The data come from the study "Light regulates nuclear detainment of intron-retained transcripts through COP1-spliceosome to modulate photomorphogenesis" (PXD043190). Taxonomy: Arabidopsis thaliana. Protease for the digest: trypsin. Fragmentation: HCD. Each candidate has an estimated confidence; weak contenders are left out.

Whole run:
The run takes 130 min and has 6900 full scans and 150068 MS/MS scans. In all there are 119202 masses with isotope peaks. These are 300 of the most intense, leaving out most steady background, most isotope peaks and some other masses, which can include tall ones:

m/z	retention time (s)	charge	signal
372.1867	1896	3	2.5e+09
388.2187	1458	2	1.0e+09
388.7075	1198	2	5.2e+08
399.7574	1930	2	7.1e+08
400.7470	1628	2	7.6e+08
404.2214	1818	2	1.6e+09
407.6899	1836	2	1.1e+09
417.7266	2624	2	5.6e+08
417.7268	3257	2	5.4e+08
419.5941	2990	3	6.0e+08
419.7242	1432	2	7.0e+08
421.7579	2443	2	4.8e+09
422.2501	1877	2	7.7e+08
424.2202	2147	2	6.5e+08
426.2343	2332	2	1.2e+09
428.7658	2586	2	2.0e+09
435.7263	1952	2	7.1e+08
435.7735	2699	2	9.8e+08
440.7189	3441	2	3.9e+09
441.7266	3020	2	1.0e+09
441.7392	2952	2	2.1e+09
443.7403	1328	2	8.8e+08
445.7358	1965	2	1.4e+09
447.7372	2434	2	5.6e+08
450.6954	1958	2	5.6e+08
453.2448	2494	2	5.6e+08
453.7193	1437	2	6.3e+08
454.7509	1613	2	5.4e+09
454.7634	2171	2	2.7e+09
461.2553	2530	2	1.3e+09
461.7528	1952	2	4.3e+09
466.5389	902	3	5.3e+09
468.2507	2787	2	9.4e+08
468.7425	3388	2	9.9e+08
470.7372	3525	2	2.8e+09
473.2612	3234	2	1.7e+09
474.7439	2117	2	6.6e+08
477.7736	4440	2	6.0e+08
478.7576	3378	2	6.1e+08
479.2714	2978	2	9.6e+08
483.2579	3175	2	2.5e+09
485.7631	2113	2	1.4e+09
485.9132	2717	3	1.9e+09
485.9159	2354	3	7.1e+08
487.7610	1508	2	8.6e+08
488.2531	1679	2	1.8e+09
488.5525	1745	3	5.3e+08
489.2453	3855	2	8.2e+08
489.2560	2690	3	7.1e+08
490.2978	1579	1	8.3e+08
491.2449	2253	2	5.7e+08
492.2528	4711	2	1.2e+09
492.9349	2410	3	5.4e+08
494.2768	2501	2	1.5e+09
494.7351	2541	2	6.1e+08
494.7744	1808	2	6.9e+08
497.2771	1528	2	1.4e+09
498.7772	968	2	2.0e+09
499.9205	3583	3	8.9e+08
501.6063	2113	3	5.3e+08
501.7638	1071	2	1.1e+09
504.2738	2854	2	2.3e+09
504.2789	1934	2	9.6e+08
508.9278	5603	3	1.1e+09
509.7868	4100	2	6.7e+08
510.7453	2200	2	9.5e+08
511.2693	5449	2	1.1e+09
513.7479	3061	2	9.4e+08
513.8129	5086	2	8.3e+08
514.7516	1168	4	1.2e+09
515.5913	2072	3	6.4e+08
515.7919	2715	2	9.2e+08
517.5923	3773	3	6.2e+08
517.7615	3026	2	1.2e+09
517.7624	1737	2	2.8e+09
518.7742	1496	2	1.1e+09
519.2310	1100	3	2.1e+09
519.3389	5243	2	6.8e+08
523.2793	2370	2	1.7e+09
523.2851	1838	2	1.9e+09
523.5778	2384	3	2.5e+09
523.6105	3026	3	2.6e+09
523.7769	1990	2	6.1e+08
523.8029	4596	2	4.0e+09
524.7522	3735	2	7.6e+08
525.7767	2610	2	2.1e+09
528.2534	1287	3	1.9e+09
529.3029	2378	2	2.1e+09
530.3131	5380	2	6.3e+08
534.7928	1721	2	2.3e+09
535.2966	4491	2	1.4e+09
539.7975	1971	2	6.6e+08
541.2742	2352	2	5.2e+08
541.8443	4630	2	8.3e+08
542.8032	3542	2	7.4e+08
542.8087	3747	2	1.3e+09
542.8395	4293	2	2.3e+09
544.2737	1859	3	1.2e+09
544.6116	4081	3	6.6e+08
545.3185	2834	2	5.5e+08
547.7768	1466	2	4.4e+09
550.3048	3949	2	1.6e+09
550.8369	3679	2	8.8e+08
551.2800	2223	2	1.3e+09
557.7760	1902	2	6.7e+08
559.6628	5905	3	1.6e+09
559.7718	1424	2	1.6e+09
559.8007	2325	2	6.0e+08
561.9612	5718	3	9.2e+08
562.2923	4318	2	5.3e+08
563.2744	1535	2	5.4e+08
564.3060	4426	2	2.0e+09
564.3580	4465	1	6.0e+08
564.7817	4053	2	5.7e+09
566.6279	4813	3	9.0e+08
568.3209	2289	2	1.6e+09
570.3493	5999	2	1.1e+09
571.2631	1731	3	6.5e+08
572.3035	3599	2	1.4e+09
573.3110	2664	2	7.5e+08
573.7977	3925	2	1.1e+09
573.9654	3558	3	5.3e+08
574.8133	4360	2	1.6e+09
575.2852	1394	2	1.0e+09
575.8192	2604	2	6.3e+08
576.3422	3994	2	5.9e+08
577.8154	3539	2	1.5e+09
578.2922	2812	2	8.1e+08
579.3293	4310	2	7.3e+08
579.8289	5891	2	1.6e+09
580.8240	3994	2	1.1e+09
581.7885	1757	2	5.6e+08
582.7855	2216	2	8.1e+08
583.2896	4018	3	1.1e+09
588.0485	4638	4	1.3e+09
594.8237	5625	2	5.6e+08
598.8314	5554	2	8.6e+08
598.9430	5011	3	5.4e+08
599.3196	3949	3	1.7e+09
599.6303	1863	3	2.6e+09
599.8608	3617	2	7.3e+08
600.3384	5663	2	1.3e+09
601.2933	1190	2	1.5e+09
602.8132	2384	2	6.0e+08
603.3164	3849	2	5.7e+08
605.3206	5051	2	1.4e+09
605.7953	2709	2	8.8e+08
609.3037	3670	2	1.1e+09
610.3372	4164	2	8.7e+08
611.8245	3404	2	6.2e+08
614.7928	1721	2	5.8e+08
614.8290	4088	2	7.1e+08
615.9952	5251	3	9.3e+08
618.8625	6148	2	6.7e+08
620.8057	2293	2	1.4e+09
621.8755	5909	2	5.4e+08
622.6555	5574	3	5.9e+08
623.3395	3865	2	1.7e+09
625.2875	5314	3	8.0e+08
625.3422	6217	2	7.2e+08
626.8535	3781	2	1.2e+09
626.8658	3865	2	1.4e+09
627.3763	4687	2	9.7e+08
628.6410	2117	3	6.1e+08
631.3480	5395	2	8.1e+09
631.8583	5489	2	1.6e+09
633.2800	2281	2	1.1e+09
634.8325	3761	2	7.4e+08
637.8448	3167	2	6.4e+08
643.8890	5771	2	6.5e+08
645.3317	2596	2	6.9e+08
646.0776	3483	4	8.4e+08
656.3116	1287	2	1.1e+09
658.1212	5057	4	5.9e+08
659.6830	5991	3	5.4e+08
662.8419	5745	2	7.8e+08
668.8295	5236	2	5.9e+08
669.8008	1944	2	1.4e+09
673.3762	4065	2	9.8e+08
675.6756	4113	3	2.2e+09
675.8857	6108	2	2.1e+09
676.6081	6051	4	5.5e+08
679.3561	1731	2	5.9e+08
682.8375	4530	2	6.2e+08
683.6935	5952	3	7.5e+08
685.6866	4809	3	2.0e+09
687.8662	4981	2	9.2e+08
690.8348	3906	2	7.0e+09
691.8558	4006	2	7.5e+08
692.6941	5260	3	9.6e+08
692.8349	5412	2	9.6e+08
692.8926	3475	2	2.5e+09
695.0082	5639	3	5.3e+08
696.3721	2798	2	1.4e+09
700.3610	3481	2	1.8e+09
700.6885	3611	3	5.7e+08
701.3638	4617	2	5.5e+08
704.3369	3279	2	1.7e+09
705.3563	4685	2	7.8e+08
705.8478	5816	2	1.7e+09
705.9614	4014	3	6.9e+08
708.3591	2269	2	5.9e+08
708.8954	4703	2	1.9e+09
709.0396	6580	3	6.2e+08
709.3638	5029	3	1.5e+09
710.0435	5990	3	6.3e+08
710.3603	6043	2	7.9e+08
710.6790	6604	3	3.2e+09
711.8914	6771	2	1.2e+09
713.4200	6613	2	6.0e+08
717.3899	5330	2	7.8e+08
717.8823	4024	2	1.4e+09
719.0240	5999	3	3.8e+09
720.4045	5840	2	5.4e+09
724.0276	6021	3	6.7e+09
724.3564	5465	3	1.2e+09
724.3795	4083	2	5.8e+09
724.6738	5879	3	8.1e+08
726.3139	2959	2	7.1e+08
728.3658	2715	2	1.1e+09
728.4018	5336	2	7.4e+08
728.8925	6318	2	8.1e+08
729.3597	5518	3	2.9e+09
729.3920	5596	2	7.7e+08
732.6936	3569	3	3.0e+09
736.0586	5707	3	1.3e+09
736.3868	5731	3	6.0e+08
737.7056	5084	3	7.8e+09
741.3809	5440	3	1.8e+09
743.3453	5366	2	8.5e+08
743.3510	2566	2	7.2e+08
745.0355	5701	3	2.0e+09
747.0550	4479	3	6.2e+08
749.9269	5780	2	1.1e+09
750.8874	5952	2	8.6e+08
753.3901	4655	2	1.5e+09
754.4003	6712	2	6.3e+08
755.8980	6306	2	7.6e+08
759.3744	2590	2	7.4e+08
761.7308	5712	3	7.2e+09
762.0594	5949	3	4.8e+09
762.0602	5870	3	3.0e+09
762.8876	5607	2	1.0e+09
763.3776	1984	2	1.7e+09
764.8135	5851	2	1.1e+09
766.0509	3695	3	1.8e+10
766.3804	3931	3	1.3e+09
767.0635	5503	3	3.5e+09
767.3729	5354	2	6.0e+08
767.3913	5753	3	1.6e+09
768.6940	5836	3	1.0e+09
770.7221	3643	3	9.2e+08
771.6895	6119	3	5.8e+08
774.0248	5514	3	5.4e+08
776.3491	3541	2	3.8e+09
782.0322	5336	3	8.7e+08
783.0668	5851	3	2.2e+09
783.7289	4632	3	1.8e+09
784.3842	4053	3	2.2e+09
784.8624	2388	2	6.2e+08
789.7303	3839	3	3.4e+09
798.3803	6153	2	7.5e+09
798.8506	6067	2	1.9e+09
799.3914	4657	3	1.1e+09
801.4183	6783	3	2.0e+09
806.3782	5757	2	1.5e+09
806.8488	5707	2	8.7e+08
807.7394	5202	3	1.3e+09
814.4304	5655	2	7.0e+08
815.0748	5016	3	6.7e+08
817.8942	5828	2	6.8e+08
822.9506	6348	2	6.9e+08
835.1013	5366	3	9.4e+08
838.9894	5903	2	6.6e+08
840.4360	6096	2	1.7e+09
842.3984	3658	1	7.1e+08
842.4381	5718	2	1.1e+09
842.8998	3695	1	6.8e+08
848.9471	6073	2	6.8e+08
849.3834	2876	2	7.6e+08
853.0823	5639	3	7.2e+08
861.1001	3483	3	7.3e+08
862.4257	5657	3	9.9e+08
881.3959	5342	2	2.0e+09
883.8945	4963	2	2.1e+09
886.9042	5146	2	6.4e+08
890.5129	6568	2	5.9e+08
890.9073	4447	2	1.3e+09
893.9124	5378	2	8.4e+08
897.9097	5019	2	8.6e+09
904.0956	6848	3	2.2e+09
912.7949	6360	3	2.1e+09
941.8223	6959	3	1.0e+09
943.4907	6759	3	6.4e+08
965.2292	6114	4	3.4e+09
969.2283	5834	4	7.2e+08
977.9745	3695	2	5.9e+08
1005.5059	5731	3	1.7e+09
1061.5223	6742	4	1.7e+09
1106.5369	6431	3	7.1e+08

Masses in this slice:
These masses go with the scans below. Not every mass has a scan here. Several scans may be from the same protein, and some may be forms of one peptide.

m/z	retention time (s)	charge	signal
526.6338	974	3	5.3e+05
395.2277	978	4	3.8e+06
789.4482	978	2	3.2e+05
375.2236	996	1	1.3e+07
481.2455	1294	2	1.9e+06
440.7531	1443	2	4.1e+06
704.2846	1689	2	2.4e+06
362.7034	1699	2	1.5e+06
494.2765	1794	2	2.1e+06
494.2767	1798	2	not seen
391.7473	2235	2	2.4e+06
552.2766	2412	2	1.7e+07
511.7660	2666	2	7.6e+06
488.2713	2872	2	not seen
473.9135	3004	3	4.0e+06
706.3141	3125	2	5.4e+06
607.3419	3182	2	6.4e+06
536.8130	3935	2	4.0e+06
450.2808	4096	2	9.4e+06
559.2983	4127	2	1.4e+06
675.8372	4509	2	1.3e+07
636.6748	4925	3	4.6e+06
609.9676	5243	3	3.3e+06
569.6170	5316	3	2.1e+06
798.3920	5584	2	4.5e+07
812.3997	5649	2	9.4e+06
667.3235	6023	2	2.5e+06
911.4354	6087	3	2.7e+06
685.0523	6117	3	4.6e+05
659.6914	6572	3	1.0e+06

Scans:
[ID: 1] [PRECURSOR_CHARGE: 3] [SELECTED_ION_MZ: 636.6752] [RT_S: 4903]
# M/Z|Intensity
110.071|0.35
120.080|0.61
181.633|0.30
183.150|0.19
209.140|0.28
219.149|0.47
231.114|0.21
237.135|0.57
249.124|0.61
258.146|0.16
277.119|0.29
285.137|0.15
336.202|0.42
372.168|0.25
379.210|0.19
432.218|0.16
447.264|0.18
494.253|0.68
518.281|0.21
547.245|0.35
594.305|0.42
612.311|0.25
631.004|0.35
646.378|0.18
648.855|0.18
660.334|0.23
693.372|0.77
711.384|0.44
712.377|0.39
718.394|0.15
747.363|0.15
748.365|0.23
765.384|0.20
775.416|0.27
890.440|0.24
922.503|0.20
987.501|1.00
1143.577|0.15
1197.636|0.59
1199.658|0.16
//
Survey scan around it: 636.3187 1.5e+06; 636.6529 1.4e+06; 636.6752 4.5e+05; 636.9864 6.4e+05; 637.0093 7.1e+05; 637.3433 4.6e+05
Peaks accounted for:
- 518.28: y4
- 646.38: y5
- 775.42: y6
- 890.44: y7
- 987.50: y8
- 494.25: y8(2+)
- 1197.64: y10
- 648.86: y11(2+)
- 277.12: b2
- 612.31: b5
- 711.38: b6
- 258.15: y2-18
- 379.21: y6-18(2+)
- 594.31: b5-18
- 693.37: b6-18
- 249.12: a2
- 631.00: p-17(3+)
- 209.14: int. VH-28
- 237.14: int. VH
- 336.20: int. VVH
- 110.07: H immonium
- 120.08: F immonium
Best hit: EFVVHVPLPDEKEIEK [0.99]
Protein: hypothetical protein (At3g18790, A0A384KQ28)
Apparently also in the isolation window: FVYAHFPINASIDGNNK (3+, m/z 636.32): y4 432.22, y5 547.25, y6 660.33, y7 747.36

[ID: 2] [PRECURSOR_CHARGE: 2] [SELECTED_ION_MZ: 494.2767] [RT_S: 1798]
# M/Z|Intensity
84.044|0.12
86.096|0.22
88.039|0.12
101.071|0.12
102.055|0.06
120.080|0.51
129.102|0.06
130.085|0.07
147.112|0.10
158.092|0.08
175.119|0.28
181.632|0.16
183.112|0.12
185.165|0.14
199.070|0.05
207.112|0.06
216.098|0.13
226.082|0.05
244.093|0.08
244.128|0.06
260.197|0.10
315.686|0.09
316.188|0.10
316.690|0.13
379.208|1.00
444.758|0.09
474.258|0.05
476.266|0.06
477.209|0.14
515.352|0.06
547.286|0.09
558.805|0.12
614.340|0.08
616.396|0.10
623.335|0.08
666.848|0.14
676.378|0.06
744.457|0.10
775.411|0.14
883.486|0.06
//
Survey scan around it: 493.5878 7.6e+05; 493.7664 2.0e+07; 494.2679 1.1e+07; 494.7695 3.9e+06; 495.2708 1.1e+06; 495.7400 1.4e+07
Peaks accounted for:
- 147.11: y1
- 260.20: y2
- 515.35: y5
- 616.40: y6
- 744.46: y7
- 244.09: b2
- 129.10: y1-18
- 130.09: y1-17
- 226.08: b2-18
- 216.10: a2
- 84.04: E-18 immonium
- 86.10: L/I immonium
- 101.07: Q immonium
- 102.06: E immonium
Best hit: NEQTAAILK [0.99]
Protein: Kinesin-like protein KIN-14E (KIN14E, Q9FHN8)

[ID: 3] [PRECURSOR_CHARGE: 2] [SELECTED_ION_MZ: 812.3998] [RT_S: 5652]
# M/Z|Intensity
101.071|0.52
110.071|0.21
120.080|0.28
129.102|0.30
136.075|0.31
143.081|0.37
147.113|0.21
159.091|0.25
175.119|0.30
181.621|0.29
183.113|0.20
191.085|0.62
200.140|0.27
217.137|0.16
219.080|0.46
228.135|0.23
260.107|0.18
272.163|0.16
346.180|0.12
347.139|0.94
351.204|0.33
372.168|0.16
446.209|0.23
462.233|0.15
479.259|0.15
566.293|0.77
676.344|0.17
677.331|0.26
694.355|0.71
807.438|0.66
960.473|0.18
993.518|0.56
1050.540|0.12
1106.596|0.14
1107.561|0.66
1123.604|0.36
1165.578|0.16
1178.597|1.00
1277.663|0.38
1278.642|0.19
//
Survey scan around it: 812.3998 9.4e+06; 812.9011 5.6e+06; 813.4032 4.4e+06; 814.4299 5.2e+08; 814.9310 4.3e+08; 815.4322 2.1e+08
Peaks accounted for:
- 147.11: y1
- 351.20: y3
- 479.26: y4
- 566.29: y5
- 694.36: y6
- 807.44: y7
- 993.52: y8
- 1107.56: y9
- 1178.60: y10
- 1277.66: y11
- 219.08: b2
- 347.14: b3
- 446.21: b4
- 129.10: y1-18
- 462.23: y4-17
- 676.34: y6-18
- 677.33: y6-17
- 191.09: a2
- 200.14: int. QV-28
- 228.14: int. QV
- 260.11: int. MQ
- 372.17: int. ANW
- 101.07: Q immonium
- 120.08: F immonium
- 159.09: W immonium
Best hit: SMQVANWLQSQGFK [0.99]
Protein: Rhodanese-like/PpiC domain-containing protein 12, chloroplastic (At5g19370, Q93WI0)

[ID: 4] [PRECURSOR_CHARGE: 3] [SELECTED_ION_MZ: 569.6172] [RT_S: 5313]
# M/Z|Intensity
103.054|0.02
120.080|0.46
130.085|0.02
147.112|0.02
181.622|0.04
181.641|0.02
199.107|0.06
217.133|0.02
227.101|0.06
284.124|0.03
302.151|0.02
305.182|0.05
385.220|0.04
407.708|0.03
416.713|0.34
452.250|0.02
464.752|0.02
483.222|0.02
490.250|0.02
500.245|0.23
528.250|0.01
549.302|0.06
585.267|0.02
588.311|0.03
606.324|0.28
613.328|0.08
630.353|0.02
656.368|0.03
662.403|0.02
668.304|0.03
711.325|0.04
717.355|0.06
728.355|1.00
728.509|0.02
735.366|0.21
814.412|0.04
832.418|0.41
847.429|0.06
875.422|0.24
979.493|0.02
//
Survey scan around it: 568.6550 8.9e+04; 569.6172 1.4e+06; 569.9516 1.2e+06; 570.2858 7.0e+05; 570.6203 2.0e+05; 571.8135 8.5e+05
Peaks accounted for:
- 147.11: y1
- 305.18: y3
- 452.25: y4
- 549.30: y5
- 606.32: y6
- 735.37: y7
- 832.42: y8
- 416.71: y8(2+)
- 979.49: y9
- 490.25: y9(2+)
- 385.22: b3
- 500.25: b4
- 613.33: b5
- 728.36: b6
- 875.42: b7
- 130.09: y1-17
- 588.31: y6-18
- 717.36: y7-18
- 814.41: y8-18
- 407.71: y8-18(2+)
- 483.22: b4-17
- 711.33: b6-17
- 847.43: a7
- 199.11: int. PE-28
- 227.10: int. PE
- 284.12: int. PEG
- 302.15: int. GPF
- 585.27: int. PEGPFG
- 120.08: F immonium
Best hit: RLDDIDFPEGPFGTK [0.99]
Protein: Cytochrome c oxidase subunit 5b-1, mitochondrial (COX5B-1, Q9LW15)

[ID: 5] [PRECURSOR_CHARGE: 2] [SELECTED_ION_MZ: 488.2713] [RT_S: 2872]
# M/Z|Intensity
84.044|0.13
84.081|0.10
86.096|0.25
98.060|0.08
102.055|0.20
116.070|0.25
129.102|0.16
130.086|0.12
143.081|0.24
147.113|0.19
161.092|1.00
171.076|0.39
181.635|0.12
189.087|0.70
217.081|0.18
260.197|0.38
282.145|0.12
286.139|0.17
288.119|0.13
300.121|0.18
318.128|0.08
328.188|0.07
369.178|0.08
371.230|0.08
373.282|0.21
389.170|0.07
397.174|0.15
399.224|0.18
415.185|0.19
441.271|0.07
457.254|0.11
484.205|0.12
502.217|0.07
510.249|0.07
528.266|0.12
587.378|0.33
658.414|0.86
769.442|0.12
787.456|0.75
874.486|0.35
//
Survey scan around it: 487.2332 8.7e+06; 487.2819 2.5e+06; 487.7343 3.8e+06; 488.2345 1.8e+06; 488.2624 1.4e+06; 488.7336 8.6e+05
Peaks accounted for:
- 147.11: y1
- 260.20: y2
- 373.28: y3
- 587.38: y5
- 658.41: y6
- 787.46: y7
- 874.49: y8
- 189.09: b2
- 318.13: b3
- 389.17: b4
- 129.10: y1-18
- 130.09: y1-17
- 769.44: y7-18
- 171.08: b2-18
- 300.12: b3-18
- 161.09: a2
- 217.08: int. SE
- 286.14: int. AVD
- 288.12: int. SEA
- 328.19: int. VDI
- 399.22: int. AVDI
- 415.19: int. EAVD
- 441.27: int. VDIL
- 84.04: E-18 immonium
- 84.08: K-17 immonium
- 86.10: L/I immonium
- 102.06: E immonium
Best hit: TSEAVDILK [0.99]
Protein: Phenylalanine ammonia-lyase 1 (PAL1, P35510) (or a close relative)

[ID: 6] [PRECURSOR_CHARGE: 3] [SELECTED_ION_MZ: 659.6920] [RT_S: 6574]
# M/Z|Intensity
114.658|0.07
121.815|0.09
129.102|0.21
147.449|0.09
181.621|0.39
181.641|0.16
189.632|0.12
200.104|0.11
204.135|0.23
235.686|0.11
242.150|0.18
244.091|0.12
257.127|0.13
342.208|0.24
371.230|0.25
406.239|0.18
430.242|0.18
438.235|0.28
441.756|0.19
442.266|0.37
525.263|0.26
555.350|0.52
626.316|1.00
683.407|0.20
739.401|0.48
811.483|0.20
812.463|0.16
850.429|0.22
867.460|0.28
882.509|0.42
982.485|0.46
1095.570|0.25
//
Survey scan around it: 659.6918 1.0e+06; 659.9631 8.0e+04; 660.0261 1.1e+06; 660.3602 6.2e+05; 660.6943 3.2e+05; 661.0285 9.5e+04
Peaks accounted for:
- 204.14: y2
- 438.24: y4
- 525.26: y5
- 626.32: y6
- 739.40: y7
- 867.46: y8
- 982.49: y9
- 1095.57: y10
- 371.23: b3
- 442.27: b4
- 555.35: b5
- 683.41: b6
- 342.21: b6(2+)
- 406.24: b7(2+)
- 882.51: b8
- 441.76: b8(2+)
- 129.10: y1-18
- 850.43: y8-17
- 200.10: int. QA
- 242.15: int. LQ
- 244.09: int. DQ
- 257.13: int. QQ
Best hit: KEIALQQALDQITSSFGK [0.99]
Protein: DNA repair protein recA homolog 3, mitochondrial (At2g19490, Q9ZUP2)

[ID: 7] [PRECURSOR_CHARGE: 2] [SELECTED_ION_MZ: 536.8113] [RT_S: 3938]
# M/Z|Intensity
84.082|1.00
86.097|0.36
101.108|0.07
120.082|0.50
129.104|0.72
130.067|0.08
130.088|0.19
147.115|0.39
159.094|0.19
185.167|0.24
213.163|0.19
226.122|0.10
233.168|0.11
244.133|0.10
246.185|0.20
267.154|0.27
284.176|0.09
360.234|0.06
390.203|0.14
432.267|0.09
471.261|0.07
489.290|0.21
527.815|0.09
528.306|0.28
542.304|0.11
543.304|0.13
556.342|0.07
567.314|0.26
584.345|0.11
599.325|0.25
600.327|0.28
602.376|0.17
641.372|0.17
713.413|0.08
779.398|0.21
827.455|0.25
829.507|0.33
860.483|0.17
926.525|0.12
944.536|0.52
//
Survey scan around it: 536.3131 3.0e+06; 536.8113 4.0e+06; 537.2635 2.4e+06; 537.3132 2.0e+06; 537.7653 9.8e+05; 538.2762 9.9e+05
Peaks accounted for:
- 147.12: y1
- 246.19: y2
- 432.27: y3
- 489.29: y4
- 602.38: y5
- 829.51: y8
- 944.54: y9
- 244.13: b2
- 471.26: b5
- 584.35: b6
- 641.37: b7
- 827.46: b8
- 926.53: b9
- 129.10: y1-18
- 130.09: y1-17
- 226.12: b2-18
- 101.11: a1
- 527.82: p-18(2+)
- 528.31: p-17(2+)
- 84.08: K-17 immonium
- 86.10: L/I immonium
- 159.09: W immonium
Best hit: KDGGILGWVK [0.99]
Protein: Rhodanese-like/PpiC domain-containing protein 12, chloroplastic (At5g19370, Q93WI0)

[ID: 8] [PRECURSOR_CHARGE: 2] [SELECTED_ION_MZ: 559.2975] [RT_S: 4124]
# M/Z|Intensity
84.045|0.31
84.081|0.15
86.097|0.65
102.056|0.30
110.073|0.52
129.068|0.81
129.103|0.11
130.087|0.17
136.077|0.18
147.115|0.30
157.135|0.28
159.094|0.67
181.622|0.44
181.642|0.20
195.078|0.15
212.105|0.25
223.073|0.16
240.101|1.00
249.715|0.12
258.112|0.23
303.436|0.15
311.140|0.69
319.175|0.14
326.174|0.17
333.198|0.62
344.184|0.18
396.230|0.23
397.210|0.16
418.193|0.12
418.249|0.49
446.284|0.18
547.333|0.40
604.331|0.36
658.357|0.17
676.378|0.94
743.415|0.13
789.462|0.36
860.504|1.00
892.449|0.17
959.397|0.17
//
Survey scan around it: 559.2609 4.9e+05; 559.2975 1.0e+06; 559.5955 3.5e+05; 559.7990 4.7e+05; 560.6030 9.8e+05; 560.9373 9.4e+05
Peaks accounted for:
- 147.12: y1
- 333.20: y2
- 446.28: y3
- 547.33: y4
- 676.38: y5
- 789.46: y6
- 860.50: y7
- 258.11: b2
- 129.10: y1-18
- 130.09: y1-17
- 240.10: b2-18
- 311.14: b3-18
- 102.06: a1
- 84.05: E-18 immonium
- 84.08: K-17 immonium
- 86.10: L/I immonium
- 159.09: W immonium
Best hit: EQAIETLWK [0.99]
Protein: phosphoglucomutase (alpha-D-glucose-1,6-bisphosphate-dependent) (AT9943_LOCUS2029, A0A7G2DSK9)

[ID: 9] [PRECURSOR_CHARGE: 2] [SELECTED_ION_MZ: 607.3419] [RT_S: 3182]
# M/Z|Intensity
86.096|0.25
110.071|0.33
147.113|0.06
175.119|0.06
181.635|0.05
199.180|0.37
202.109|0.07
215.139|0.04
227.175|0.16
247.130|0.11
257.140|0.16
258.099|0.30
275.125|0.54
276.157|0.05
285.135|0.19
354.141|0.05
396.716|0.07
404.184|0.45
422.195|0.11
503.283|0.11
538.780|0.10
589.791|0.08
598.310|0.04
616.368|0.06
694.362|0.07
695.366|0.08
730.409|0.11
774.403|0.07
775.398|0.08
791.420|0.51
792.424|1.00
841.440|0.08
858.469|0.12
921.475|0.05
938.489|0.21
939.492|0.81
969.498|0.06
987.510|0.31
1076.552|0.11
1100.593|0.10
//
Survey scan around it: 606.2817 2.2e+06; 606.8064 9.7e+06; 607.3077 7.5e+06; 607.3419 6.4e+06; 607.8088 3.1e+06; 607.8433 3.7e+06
Peaks accounted for:
- 147.11: y1
- 276.16: y2
- 503.28: y4
- 616.37: y5
- 730.41: y6
- 858.47: y7
- 987.51: y8
- 1100.59: y9
- 227.18: b2
- 841.44: y7-17
- 969.50: y8-18
- 199.18: a2
- 86.10: L/I immonium
Best hit: ILEQNLNIEK [0.99]
Protein: Kinesin-like protein KIN-14E (KIN14E, Q9FHN8)

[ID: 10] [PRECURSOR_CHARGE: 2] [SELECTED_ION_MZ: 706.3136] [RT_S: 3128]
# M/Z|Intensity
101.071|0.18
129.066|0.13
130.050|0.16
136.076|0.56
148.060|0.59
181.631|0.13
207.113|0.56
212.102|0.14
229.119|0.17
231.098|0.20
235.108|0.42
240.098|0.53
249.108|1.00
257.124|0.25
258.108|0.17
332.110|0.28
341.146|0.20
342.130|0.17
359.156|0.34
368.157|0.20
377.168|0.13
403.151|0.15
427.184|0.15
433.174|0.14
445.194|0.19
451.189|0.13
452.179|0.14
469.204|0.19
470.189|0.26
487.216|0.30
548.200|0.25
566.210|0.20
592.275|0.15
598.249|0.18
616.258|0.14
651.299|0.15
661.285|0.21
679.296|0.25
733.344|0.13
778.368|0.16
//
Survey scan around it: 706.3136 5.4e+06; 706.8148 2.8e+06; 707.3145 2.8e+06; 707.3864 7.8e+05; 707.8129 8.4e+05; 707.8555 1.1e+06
Peaks accounted for:
- 148.06: y1
- 249.11: y2
- 377.17: y3
- 733.34: y6
- 235.11: b2
- 451.19: b4
- 566.21: b5
- 679.30: b6
- 778.37: b7
- 130.05: y1-18
- 231.10: y2-18
- 359.16: y3-18
- 487.22: y4-18
- 616.26: y5-18
- 433.17: b4-18
- 548.20: b5-18
- 661.29: b6-18
- 207.11: a2
- 651.30: a6
- 229.12: int. DL
- 240.10: int. EQ-18
- 257.12: int. QQ
- 258.11: int. EQ
- 332.11: int. SED
- 445.19: int. SEDL
- 101.07: Q immonium
- 136.08: Y immonium
Best hit: YASEDLVEQQTE [0.99]
Protein: hypothetical protein (At3g18790, A0A384KQ28)

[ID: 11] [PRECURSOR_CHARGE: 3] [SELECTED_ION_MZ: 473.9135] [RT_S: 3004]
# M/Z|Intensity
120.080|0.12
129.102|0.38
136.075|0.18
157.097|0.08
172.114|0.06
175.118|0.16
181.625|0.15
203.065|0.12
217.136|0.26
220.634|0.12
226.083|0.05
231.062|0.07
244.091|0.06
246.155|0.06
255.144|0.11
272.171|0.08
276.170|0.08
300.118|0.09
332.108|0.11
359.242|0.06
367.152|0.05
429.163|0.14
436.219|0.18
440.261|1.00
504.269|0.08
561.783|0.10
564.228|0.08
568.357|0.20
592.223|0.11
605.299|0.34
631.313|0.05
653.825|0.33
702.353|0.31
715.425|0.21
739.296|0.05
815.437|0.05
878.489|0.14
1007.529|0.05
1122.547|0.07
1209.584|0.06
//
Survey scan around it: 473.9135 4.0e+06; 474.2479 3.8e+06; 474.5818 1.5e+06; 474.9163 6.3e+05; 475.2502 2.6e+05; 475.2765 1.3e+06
Peaks accounted for:
- 175.12: y1
- 272.17: y2
- 440.26: y4
- 220.63: y4(2+)
- 568.36: y5
- 715.43: y6
- 878.49: y7
- 1007.53: y8
- 504.27: y8(2+)
- 1122.55: y9
- 561.78: y9(2+)
- 1209.58: y10
- 605.30: y10(2+)
- 653.83: y11(2+)
- 436.22: y11(3+)
- 255.14: y2-17
- 276.17: y5-17(2+)
- 203.07: int. SD
- 300.12: int. PSD
- 332.11: int. SDE
- 429.16: int. PSDE
- 592.22: int. PSDEY
- 739.30: int. PSDEYF
- 120.08: F immonium
- 136.08: Y immonium
Best hit: LPSDEYFKPAPR [0.99]
Protein: Endoribonuclease Dicer homolog 2 (At3g03300, Q3EBC8)

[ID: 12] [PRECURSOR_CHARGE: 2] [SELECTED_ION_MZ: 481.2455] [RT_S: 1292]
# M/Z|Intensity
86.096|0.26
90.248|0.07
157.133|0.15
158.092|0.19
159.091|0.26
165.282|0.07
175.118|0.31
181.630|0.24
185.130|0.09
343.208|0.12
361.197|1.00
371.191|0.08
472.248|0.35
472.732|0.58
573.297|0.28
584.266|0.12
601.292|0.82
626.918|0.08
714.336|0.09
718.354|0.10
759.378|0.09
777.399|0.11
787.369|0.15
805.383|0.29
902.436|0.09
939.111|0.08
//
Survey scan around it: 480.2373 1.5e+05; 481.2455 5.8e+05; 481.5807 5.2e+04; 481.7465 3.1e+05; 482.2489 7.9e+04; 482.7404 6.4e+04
Peaks accounted for:
- 175.12: y1
- 361.20: y2
- 718.35: y5
- 805.38: y6
- 343.21: b3
- 472.25: b4
- 601.29: b5
- 787.37: b6
- 158.09: y1-17
- 584.27: b5-17
- 573.30: a5
- 759.38: a6
- 472.73: p-17(2+)
- 159.09: W immonium
Best hit: RSVEEWR [0.99]
Protein: hypothetical protein (At3g18790, A0A384KQ28)

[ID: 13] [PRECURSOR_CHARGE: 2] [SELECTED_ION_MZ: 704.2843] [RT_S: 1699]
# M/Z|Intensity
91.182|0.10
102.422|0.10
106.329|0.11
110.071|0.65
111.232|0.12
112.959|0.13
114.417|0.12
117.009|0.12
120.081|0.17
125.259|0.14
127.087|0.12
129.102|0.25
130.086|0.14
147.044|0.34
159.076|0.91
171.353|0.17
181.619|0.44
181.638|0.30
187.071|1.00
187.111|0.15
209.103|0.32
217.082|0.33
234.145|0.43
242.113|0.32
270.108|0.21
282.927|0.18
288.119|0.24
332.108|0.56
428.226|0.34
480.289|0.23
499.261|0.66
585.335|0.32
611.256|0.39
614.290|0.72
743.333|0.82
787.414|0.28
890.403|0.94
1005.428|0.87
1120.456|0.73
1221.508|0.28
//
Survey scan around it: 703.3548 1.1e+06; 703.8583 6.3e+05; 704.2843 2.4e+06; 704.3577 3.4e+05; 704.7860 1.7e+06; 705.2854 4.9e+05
Peaks accounted for:
- 234.15: y2
- 428.23: y4
- 499.26: y5
- 614.29: y6
- 743.33: y7
- 890.40: y8
- 1005.43: y9
- 1120.46: y10
- 1221.51: y11
- 611.26: y11(2+)
- 187.07: b2
- 288.12: b3
- 129.10: y1-18
- 130.09: y1-17
- 270.11: b3-18
- 159.08: a2
- 217.08: int. TD
- 332.11: int. TDD
- 110.07: H immonium
- 120.08: F immonium
Best hit: DATDDFEDAGHSK [0.99]
Protein: hypothetical protein (AT9943_LOCUS2206, A0A7G2DW13)

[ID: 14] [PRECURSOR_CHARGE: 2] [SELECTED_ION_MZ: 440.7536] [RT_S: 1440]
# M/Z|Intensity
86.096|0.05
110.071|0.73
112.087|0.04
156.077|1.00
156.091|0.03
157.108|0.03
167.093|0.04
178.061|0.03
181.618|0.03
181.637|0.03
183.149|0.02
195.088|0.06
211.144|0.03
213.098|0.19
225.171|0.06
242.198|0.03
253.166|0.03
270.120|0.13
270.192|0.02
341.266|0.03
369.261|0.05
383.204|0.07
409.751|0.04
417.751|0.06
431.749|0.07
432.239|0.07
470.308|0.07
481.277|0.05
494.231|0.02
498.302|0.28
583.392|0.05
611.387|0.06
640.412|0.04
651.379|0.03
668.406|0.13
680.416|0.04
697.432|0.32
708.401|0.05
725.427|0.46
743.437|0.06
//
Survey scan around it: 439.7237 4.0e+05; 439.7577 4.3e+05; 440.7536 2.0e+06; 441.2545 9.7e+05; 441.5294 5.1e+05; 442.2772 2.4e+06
Peaks accounted for:
- 156.08: y1
- 213.10: y2
- 270.12: y3
- 383.20: y4
- 270.19: b2
- 369.26: b3
- 498.30: b4
- 611.39: b5
- 668.41: b6
- 725.43: b7
- 195.09: y2-18
- 494.23: y5-18
- 253.17: b2-17
- 481.28: b4-17
- 651.38: b6-17
- 708.40: b7-17
- 242.20: a2
- 341.27: a3
- 470.31: a4
- 583.39: a5
- 640.41: a6
- 697.43: a7
- 431.75: p-18(2+)
- 432.24: p-17(2+)
- 86.10: L/I immonium
- 110.07: H immonium
- 112.09: R-17 immonium
Best hit: RIVELGGH [0.99]
Protein: hypothetical protein (At3g18790, A0A384KQ28)

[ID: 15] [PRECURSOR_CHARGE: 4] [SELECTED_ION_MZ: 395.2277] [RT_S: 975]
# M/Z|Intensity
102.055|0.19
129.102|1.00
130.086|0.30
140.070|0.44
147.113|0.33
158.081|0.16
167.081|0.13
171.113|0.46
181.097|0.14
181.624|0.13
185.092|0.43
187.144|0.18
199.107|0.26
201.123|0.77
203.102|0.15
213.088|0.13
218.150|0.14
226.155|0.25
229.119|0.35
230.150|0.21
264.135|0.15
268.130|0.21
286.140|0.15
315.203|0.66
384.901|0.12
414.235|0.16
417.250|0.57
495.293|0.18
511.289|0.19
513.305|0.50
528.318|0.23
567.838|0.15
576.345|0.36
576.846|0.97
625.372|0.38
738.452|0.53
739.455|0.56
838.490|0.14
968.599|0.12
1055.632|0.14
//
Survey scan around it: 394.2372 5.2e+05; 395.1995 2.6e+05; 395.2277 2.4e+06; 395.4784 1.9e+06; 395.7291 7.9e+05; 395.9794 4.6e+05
Peaks accounted for:
- 147.11: y1
- 218.15: y2
- 315.20: y3
- 513.31: y5
- 738.45: y7
- 576.35: y11(2+)
- 229.12: b2
- 129.10: y1-18
- 130.09: y1-17
- 495.29: y5-18
- 201.12: a2
- 268.13: int. PST-18
- 286.14: int. PST
- 414.24: int. PSTK
- 511.29: int. PPSTK
- 102.06: E immonium
Best hit: VETPPSTKPKPTPAK [0.99]
Protein: Protein TIC 40, chloroplastic (TIC40, Q9FMD5)

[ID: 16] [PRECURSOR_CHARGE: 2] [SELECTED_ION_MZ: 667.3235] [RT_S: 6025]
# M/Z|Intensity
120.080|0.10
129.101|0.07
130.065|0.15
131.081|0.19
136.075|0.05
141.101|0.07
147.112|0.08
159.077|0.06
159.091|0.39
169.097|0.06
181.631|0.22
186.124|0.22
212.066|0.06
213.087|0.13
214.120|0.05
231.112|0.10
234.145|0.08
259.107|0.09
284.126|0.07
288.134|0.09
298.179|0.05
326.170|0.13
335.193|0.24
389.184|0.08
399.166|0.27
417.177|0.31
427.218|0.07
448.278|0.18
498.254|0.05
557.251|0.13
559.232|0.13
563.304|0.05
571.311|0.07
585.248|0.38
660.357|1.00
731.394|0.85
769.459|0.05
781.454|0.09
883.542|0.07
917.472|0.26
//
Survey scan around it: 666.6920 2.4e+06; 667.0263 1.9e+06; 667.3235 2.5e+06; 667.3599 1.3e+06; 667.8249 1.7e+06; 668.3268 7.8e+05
Peaks accounted for:
- 147.11: y1
- 234.15: y2
- 335.19: y3
- 448.28: y4
- 563.30: y5
- 660.36: y6
- 731.39: y7
- 917.47: y8
- 259.11: b2
- 417.18: b4
- 129.10: y1-18
- 399.17: b4-18
- 585.25: b5-18
- 231.11: a2
- 288.13: a3
- 389.18: a4
- 131.08: int. GT-28
- 141.10: int. AP-28
- 159.08: int. GT
- 169.10: int. AP
- 213.09: int. PD
- 284.13: int. APD
- 326.17: int. PDI
- 427.22: int. PDIT
- 120.08: F immonium
- 159.09: W immonium
Best hit: (-17.03)-QFGTWAPDITSK [0.99]
Protein: Rhodanese-like/PpiC domain-containing protein 12, chloroplastic (At5g19370, Q93WI0)

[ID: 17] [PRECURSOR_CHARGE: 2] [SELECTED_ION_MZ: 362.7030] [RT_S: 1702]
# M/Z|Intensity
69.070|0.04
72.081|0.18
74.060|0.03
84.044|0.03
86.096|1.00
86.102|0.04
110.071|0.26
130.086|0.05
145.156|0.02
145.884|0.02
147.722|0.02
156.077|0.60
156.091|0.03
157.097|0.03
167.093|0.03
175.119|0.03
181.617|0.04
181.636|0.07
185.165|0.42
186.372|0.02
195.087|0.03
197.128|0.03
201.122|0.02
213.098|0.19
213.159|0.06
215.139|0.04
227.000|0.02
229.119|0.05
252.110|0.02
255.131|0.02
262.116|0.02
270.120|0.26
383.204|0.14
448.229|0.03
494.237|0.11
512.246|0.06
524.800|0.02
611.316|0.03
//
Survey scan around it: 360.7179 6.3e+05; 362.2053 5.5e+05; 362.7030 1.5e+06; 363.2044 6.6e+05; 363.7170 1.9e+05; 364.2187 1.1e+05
Relative to scan 14, the neutral mass is about 156.10 Da lighter. The peaks in common include scan 14's y1, y2, y3 and y4. Shifted by that mass: that scan's b3 to 213.16 (b2 here).
Peaks accounted for:
- 156.08: y1
- 213.10: y2
- 270.12: y3
- 383.20: y4
- 512.25: y5
- 611.32: y6
- 213.16: b2
- 195.09: y2-18
- 252.11: y3-18
- 494.24: y5-18
- 185.17: a2
- 201.12: int. VE-28
- 229.12: int. VE
- 72.08: V immonium
- 84.04: E-18 immonium
- 86.10: L/I immonium
- 110.07: H immonium
Best hit: IVELGGH [0.99]
Protein: hypothetical protein (At3g18790, A0A384KQ28)

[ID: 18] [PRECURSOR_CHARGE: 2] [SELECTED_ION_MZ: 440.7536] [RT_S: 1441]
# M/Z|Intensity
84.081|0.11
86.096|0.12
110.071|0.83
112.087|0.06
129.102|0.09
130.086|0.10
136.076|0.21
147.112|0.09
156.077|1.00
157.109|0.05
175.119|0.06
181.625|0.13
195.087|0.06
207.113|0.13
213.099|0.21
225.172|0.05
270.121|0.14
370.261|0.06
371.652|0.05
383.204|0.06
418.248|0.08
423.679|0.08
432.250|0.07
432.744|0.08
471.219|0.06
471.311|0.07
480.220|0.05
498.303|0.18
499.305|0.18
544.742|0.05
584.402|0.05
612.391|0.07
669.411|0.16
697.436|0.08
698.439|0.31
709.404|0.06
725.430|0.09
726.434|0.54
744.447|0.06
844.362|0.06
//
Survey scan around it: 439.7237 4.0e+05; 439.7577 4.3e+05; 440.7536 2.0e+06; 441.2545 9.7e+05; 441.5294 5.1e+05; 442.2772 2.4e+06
The same precursor as scan 14 and at about the same time. Shared peaks include that scan's b4, b7, y1, y2, y3 and y4.
Peaks accounted for:
- 156.08: y1
- 213.10: y2
- 270.12: y3
- 383.20: y4
- 498.30: b4
- 725.43: b7
- 195.09: y2-18
- 697.44: a7
- 86.10: L/I immonium
- 110.07: H immonium
- 112.09: R-17 immonium
Best hit: RIVELGGH [0.98]
Protein: hypothetical protein (At3g18790, A0A384KQ28)

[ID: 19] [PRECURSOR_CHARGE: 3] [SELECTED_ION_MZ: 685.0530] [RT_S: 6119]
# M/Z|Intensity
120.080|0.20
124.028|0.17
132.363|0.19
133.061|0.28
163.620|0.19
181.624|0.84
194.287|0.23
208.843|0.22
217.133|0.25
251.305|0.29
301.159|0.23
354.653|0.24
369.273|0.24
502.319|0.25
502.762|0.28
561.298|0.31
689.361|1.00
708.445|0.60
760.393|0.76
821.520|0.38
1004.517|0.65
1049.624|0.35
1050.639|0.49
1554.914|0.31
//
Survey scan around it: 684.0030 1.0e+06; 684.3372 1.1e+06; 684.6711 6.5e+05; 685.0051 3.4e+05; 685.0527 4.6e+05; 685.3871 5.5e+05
Peaks accounted for:
- 561.30: y5
- 689.36: y7
- 760.39: y8
- 1004.52: y10
- 502.76: y10(2+)
- 708.45: b7
- 821.52: b8
- 1049.62: b10
- 301.16: int. SGR
- 120.08: F immonium
Best hit: KPAVVNVIIDPFAGAESGRL [0.90]
Protein: 2-hydroxyacyl-CoA lyase (HACL, Q9LF46)

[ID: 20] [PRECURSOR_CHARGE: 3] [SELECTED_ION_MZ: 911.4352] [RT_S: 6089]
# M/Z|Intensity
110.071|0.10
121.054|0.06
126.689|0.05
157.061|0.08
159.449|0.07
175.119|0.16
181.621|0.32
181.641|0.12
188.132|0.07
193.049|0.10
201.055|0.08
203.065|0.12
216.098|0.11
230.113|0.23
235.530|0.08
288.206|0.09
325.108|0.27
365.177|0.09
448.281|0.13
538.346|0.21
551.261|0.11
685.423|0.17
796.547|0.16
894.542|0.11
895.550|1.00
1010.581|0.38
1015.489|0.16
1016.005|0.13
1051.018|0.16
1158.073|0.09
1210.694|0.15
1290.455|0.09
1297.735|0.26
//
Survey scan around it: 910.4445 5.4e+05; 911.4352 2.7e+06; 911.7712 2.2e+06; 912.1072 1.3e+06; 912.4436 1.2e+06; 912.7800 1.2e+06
Peaks accounted for:
- 175.12: y1
- 288.21: y2
- 538.35: y4
- 685.42: y5
- 895.55: y7
- 448.28: y7(2+)
- 1010.58: y8
- 1210.69: y10
- 1297.74: y11
- 1015.49: y18(2+)
- 1051.02: y19(2+)
- 1158.07: y21(2+)
- 203.07: b2
- 216.10: int. SQ
- 230.11: int. QT
- 110.07: H immonium
Best hit: SDSQTLATGSDENESSIDPIFHILR [0.99]
Protein: Oligosaccharyltransferase complex/magnesium transporter family protein (At4g29870, A0A178UUN9)

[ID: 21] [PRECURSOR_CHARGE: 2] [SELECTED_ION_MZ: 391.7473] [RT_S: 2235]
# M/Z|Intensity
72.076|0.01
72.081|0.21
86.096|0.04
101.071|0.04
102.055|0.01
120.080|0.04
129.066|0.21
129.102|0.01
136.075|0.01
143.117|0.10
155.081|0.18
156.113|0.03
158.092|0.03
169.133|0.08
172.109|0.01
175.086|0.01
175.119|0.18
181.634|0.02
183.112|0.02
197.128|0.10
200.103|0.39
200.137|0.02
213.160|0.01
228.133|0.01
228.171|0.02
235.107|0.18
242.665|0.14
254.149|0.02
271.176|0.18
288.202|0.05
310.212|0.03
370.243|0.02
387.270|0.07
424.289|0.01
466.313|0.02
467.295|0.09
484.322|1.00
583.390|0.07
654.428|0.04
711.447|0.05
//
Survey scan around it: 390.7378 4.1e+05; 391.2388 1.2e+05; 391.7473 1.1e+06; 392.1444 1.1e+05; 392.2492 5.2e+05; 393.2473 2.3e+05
Peaks accounted for:
- 175.12: y1
- 288.20: y2
- 387.27: y3
- 484.32: y4
- 242.67: y4(2+)
- 583.39: y5
- 654.43: y6
- 711.45: y7
- 129.07: b2
- 200.10: b3
- 158.09: y1-17
- 271.18: y2-17
- 370.24: y3-17
- 466.31: y4-18
- 467.30: y4-17
- 101.07: a2
- 172.11: a3
- 169.13: int. VP-28
- 197.13: int. VP
- 213.16: int. VL
- 228.13: int. GAV
- 310.21: int. PVL
- 72.08: V immonium
- 86.10: L/I immonium
Best hit: AGAVPVLR [0.99]
Protein: phosphoglucomutase (alpha-D-glucose-1,6-bisphosphate-dependent) (AT9943_LOCUS2029, A0A7G2DSK9)

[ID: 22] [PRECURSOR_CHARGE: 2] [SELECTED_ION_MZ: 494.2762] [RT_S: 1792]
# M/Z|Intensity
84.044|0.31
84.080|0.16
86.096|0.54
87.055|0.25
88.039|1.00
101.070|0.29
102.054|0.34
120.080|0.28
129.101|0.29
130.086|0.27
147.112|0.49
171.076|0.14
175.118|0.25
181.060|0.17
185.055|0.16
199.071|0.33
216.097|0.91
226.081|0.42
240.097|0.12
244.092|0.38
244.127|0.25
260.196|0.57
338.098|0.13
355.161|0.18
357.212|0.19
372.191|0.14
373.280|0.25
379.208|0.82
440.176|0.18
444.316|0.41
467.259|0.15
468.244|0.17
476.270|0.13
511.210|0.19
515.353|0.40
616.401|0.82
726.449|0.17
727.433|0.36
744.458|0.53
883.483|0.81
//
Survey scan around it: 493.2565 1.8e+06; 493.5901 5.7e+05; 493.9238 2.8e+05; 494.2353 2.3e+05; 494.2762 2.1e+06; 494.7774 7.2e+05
Same precursor as scan 2 and at about the same time. Recurring here: that scan's b2, y1, y2, y5, y6 and y7.
Peaks accounted for:
- 147.11: y1
- 260.20: y2
- 373.28: y3
- 444.32: y4
- 515.35: y5
- 616.40: y6
- 744.46: y7
- 244.09: b2
- 129.10: y1-18
- 130.09: y1-17
- 726.45: y7-18
- 727.43: y7-17
- 226.08: b2-18
- 87.06: a1
- 216.10: a2
- 244.13: int. TAA
- 357.21: int. TAAI
- 84.04: E-18 immonium
- 84.08: K-17 immonium
- 86.10: L/I immonium
- 101.07: Q immonium
- 102.05: E immonium
Best hit: NEQTAAILK [0.99]
Protein: Kinesin-like protein KIN-14E (KIN14E, Q9FHN8)

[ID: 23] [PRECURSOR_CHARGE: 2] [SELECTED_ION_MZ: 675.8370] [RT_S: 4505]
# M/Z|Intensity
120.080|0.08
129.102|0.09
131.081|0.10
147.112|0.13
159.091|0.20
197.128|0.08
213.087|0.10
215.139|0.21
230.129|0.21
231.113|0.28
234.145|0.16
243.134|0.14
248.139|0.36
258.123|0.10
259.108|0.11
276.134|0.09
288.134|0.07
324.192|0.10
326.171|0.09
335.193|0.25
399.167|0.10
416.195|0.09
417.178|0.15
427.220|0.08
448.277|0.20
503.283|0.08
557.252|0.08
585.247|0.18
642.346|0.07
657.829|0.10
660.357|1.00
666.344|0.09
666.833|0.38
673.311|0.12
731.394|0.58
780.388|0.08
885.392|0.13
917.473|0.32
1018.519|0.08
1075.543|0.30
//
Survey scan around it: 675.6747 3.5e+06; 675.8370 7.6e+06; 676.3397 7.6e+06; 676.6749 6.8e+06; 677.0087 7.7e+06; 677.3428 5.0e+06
Compared with scan 16, the neutral mass is about 17.03 Da heavier. Recurring here: that scan's y1, y2, y3, y4, y6, y7 and y8. Moved by the same mass: scan 16's b2 to 276.13.
Peaks accounted for:
- 147.11: y1
- 234.15: y2
- 335.19: y3
- 448.28: y4
- 660.36: y6
- 731.39: y7
- 917.47: y8
- 1018.52: y9
- 1075.54: y10
- 276.13: b2
- 129.10: y1-18
- 642.35: y6-18
- 258.12: b2-18
- 259.11: b2-17
- 416.20: b4-18
- 417.18: b4-17
- 673.31: b6-18
- 885.39: b8-18
- 248.14: a2
- 666.83: p-18(2+)
- 197.13: int. IT-18
- 213.09: int. PD
- 215.14: int. IT
- 288.13: int. TW
- 326.17: int. PDI
- 427.22: int. PDIT
- 120.08: F immonium
- 159.09: W immonium
Best hit: QFGTWAPDITSK [0.99]
Protein: Rhodanese-like/PpiC domain-containing protein 12, chloroplastic (At5g19370, Q93WI0)

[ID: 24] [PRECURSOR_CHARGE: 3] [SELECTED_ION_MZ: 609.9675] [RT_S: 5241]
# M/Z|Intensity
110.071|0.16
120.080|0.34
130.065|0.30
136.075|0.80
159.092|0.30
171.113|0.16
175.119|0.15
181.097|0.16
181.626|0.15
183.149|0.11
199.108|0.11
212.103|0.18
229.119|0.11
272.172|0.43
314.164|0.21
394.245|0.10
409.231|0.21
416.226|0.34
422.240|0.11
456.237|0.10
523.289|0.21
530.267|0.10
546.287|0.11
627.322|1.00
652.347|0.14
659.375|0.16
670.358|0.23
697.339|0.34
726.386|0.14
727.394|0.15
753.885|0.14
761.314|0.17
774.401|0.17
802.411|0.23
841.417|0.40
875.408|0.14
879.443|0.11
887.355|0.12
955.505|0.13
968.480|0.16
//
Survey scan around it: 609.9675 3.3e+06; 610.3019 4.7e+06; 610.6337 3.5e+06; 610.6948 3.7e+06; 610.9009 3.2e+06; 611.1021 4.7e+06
Peaks accounted for:
- 175.12: y1
- 416.23: y4
- 530.27: y5
- 627.32: y6
- 314.16: y6(2+)
- 726.39: y7
- 841.42: y8
- 761.31: b7
Best hit: MTDLEGNIIDVPNPSGR [0.90]
Protein: hypothetical protein (At3g18790, A0A384KQ28)

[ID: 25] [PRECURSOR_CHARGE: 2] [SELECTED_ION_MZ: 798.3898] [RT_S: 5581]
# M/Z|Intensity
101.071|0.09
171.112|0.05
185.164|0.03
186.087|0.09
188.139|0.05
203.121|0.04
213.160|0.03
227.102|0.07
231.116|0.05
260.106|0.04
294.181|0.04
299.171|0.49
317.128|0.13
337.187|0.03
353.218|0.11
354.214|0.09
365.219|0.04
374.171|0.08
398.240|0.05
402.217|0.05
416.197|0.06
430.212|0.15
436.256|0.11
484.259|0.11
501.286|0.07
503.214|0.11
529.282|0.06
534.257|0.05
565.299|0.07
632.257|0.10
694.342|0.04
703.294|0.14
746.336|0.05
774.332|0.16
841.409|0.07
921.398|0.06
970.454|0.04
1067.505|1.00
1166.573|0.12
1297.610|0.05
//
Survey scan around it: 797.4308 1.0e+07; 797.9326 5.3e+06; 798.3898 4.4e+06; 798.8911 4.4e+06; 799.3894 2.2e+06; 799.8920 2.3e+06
Peaks accounted for:
- 294.18: y2
- 365.22: y3
- 436.26: y4
- 565.30: y5
- 694.34: y6
- 841.41: y7
- 970.45: y8
- 1067.51: y9
- 534.26: y9(2+)
- 1166.57: y10
- 1297.61: y11
- 171.11: b2
- 299.17: b3
- 430.21: b4
- 529.28: b5
- 402.22: a4
- 501.29: a5
- 186.09: int. GQ
- 203.12: int. MV-28
- 227.10: int. PE
- 231.12: int. MV
- 260.11: int. QM
- 317.13: int. GQM
- 374.17: int. PEF
- 416.20: int. GQMV
- 503.21: int. PEFE
- 632.26: int. PEFEE
- 703.29: int. PEFEEA
- 101.07: Q immonium
Best hit: LGQMVPEFEEAAFK [0.99]
Protein: Rhodanese-like/PpiC domain-containing protein 12, chloroplastic (At5g19370, Q93WI0)

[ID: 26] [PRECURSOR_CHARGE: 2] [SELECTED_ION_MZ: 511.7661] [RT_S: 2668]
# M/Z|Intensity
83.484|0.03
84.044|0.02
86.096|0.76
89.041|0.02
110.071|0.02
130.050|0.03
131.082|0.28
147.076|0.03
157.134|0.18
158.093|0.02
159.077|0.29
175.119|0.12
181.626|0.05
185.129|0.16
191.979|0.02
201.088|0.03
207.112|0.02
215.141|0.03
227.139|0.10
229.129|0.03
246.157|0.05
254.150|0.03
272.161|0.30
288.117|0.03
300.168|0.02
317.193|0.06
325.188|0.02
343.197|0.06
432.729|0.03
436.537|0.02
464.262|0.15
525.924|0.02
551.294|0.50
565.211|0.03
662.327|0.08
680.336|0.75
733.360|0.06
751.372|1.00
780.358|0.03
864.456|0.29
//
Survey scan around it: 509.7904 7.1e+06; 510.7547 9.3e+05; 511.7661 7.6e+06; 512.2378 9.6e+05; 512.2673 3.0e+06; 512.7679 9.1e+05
Peaks accounted for:
- 175.12: y1
- 246.16: y2
- 317.19: y3
- 464.26: y4
- 551.29: y5
- 680.34: y6
- 751.37: y7
- 864.46: y8
- 432.73: y8(2+)
- 159.08: b2
- 272.16: b3
- 343.20: b4
- 158.09: y1-17
- 229.13: y2-17
- 300.17: y3-17
- 662.33: y6-18
- 733.36: y7-18
- 254.15: b3-18
- 325.19: b4-18
- 131.08: a2
- 157.13: int. AL-28
- 185.13: int. AL
- 201.09: int. AE
- 288.12: int. AES
- 84.04: E-18 immonium
- 86.10: L/I immonium
Best hit: SALAESFAAR [0.99]
Protein: 2-hydroxyacyl-CoA lyase (HACL, Q9LF46)

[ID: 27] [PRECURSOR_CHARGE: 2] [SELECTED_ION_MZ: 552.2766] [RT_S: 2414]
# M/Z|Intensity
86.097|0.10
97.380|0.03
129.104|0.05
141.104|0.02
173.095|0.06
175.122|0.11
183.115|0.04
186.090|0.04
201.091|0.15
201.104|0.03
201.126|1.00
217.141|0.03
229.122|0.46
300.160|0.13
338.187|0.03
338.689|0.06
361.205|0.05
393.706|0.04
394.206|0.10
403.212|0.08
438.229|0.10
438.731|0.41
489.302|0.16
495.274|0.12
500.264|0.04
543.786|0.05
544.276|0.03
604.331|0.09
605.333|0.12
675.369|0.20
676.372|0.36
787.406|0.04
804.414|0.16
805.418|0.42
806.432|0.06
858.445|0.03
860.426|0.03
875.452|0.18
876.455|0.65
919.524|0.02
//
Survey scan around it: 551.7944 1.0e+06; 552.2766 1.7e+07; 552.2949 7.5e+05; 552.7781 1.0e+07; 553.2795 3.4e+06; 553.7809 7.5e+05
Peaks accounted for:
- 175.12: y1
- 361.21: y2
- 489.30: y3
- 604.33: y4
- 675.37: y5
- 338.19: y5(2+)
- 804.41: y6
- 875.45: y7
- 438.23: y7(2+)
- 229.12: b2
- 300.16: b3
- 393.71: y6-18(2+)
- 201.13: a2
- 173.10: int. AE-28
- 201.09: int. AE
- 86.10: L/I immonium
Best hit: DLAEADKWR [0.99]
Protein: hypothetical protein (At3g18790, A0A384KQ28)

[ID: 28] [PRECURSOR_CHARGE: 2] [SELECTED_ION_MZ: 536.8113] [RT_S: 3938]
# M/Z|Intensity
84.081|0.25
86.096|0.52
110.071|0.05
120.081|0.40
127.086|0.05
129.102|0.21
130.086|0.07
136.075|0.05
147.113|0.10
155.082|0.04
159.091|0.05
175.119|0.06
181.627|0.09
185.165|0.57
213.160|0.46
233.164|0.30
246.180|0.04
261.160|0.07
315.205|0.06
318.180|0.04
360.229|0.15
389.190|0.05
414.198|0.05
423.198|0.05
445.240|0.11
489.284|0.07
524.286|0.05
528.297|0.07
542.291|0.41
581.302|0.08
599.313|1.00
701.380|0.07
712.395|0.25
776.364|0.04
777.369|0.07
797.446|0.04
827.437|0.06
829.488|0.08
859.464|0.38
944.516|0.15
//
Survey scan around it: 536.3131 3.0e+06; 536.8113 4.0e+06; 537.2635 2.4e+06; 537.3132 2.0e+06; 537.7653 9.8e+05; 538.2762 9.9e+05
Same precursor as scan 7 and at about the same time. Shared peaks include that scan's b8, y1, y2, y4 and y9.
Peaks accounted for:
- 147.11: y1
- 246.18: y2
- 489.28: y4
- 829.49: y8
- 944.52: y9
- 827.44: b8
- 129.10: y1-18
- 130.09: y1-17
- 528.30: p-17(2+)
- 84.08: K-17 immonium
- 86.10: L/I immonium
- 159.09: W immonium
Best hit: KDGGILGWVK [0.90]
Protein: Rhodanese-like/PpiC domain-containing protein 12, chloroplastic (At5g19370, Q93WI0)
Apparently also in the isolation window: LVFIGPPGSGK (2+, m/z 536.31): b2 213.16, b3 360.23, y5 445.24, y6 542.29, y7 599.31, y8 712.40, y9 859.46

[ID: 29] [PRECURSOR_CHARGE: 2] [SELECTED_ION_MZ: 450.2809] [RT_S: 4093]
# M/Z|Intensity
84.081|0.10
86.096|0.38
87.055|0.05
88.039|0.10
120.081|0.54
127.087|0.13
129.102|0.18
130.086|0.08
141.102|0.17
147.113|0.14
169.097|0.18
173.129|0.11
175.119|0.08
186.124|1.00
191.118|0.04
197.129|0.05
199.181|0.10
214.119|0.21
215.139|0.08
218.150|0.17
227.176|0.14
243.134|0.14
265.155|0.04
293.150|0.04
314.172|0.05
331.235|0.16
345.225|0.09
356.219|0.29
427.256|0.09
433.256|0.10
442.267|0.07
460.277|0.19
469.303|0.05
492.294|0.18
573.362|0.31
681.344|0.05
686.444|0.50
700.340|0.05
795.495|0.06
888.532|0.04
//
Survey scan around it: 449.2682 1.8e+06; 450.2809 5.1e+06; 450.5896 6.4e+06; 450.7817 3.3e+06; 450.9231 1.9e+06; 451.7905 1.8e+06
Peaks accounted for:
- 147.11: y1
- 218.15: y2
- 331.24: y3
- 460.28: y4
- 573.36: y5
- 686.44: y6
- 214.12: b2
- 129.10: y1-18
- 130.09: y1-17
- 442.27: y4-18
- 87.06: a1
- 186.12: a2
- 199.18: int. LL-28
- 215.14: int. LE-28
- 227.18: int. LL
- 243.13: int. LE
- 314.17: int. ELA
- 356.22: int. LLE
- 427.26: int. LELA
- 469.30: int. LLEL
- 84.08: K-17 immonium
- 86.10: L/I immonium
Best hit: NVLLELAK [0.99]
Protein: phosphoglucomutase (alpha-D-glucose-1,6-bisphosphate-dependent) (AT9943_LOCUS2029, A0A7G2DSK9)

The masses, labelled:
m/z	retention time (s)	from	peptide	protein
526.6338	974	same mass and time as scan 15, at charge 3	VETPPSTKPKPTPAK	TIC40
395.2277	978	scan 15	VETPPSTKPKPTPAK	TIC40
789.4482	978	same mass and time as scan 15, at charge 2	VETPPSTKPKPTPAK	TIC40
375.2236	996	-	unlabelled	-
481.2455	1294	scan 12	RSVEEWR	hypothetical protein (A0A384KQ28)
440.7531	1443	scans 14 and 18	RIVELGGH	hypothetical protein (A0A384KQ28)
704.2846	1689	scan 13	DATDDFEDAGHSK	hypothetical protein (A0A7G2DW13)
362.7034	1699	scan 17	IVELGGH	hypothetical protein (A0A384KQ28)
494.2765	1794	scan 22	NEQTAAILK	KIN14E
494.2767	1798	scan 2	NEQTAAILK	KIN14E
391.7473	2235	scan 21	AGAVPVLR	phosphoglucomutase (alpha-D-glucose-1,6-bisphosphate-dependent) (A0A7G2DSK9)
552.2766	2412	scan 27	DLAEADKWR	hypothetical protein (A0A384KQ28)
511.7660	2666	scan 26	SALAESFAAR	HACL
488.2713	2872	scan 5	TSEAVDILK	PAL1 (or a close relative)
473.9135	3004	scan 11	LPSDEYFKPAPR	At3g03300
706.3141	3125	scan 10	YASEDLVEQQTE	hypothetical protein (A0A384KQ28)
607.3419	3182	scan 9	ILEQNLNIEK	KIN14E
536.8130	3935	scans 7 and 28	KDGGILGWVK	At5g19370
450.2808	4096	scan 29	NVLLELAK	phosphoglucomutase (alpha-D-glucose-1,6-bisphosphate-dependent) (A0A7G2DSK9)
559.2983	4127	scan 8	EQAIETLWK	phosphoglucomutase (alpha-D-glucose-1,6-bisphosphate-dependent) (A0A7G2DSK9)
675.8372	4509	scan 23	QFGTWAPDITSK	At5g19370
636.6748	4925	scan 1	EFVVHVPLPDEKEIEK	hypothetical protein (A0A384KQ28)
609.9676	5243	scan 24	MTDLEGNIIDVPNPSGR	hypothetical protein (A0A384KQ28)
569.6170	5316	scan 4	RLDDIDFPEGPFGTK	COX5B-1
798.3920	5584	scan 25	LGQMVPEFEEAAFK	At5g19370
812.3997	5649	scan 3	SMQVANWLQSQGFK	At5g19370
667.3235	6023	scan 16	(-17.03)-QFGTWAPDITSK	At5g19370
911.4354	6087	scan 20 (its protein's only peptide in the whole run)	SDSQTLATGSDENESSIDPIFHILR	Oligosaccharyltransferase complex/magnesium transporter family protein (A0A178UUN9) (rests on one peptide)
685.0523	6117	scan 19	KPAVVNVIIDPFAGAESGRL	HACL
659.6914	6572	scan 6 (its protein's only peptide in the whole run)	KEIALQQALDQITSSFGK	At2g19490 (rests on one peptide)

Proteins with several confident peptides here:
- Scans 1, 10, 12, 14, 17, 18, 24 and 27: 7 peptides of hypothetical protein (At3g18790, A0A384KQ28). These scans cover residues 39-47, 91-98, 107-123, 191-197, 251-266 and 280-291 of its 300 residues.
- Scans 2, 9 and 22: 2 peptides of Kinesin-like protein KIN-14E (KIN14E, Q9FHN8). These scans cover residues 762-771 and 847-855 of its 1260 residues.
- Scans 3, 7, 16, 23, 25 and 28: 4 peptides of Rhodanese-like/PpiC domain-containing protein 12, chloroplastic (At5g19370, Q93WI0). These scans cover residues 138-161, 235-246 and 263-276 of its 299 residues.
- Scans 8, 21 and 29: 3 peptides of phosphoglucomutase (alpha-D-glucose-1,6-bisphosphate-dependent) (AT9943_LOCUS2029, A0A7G2DSK9). These scans cover residues 122-130, 300-307 and 805-812 of its 1433 residues.
- Scans 19 and 26: 2 peptides of 2-hydroxyacyl-CoA lyase (HACL, Q9LF46). These scans cover residues 539-568 of its 572 residues.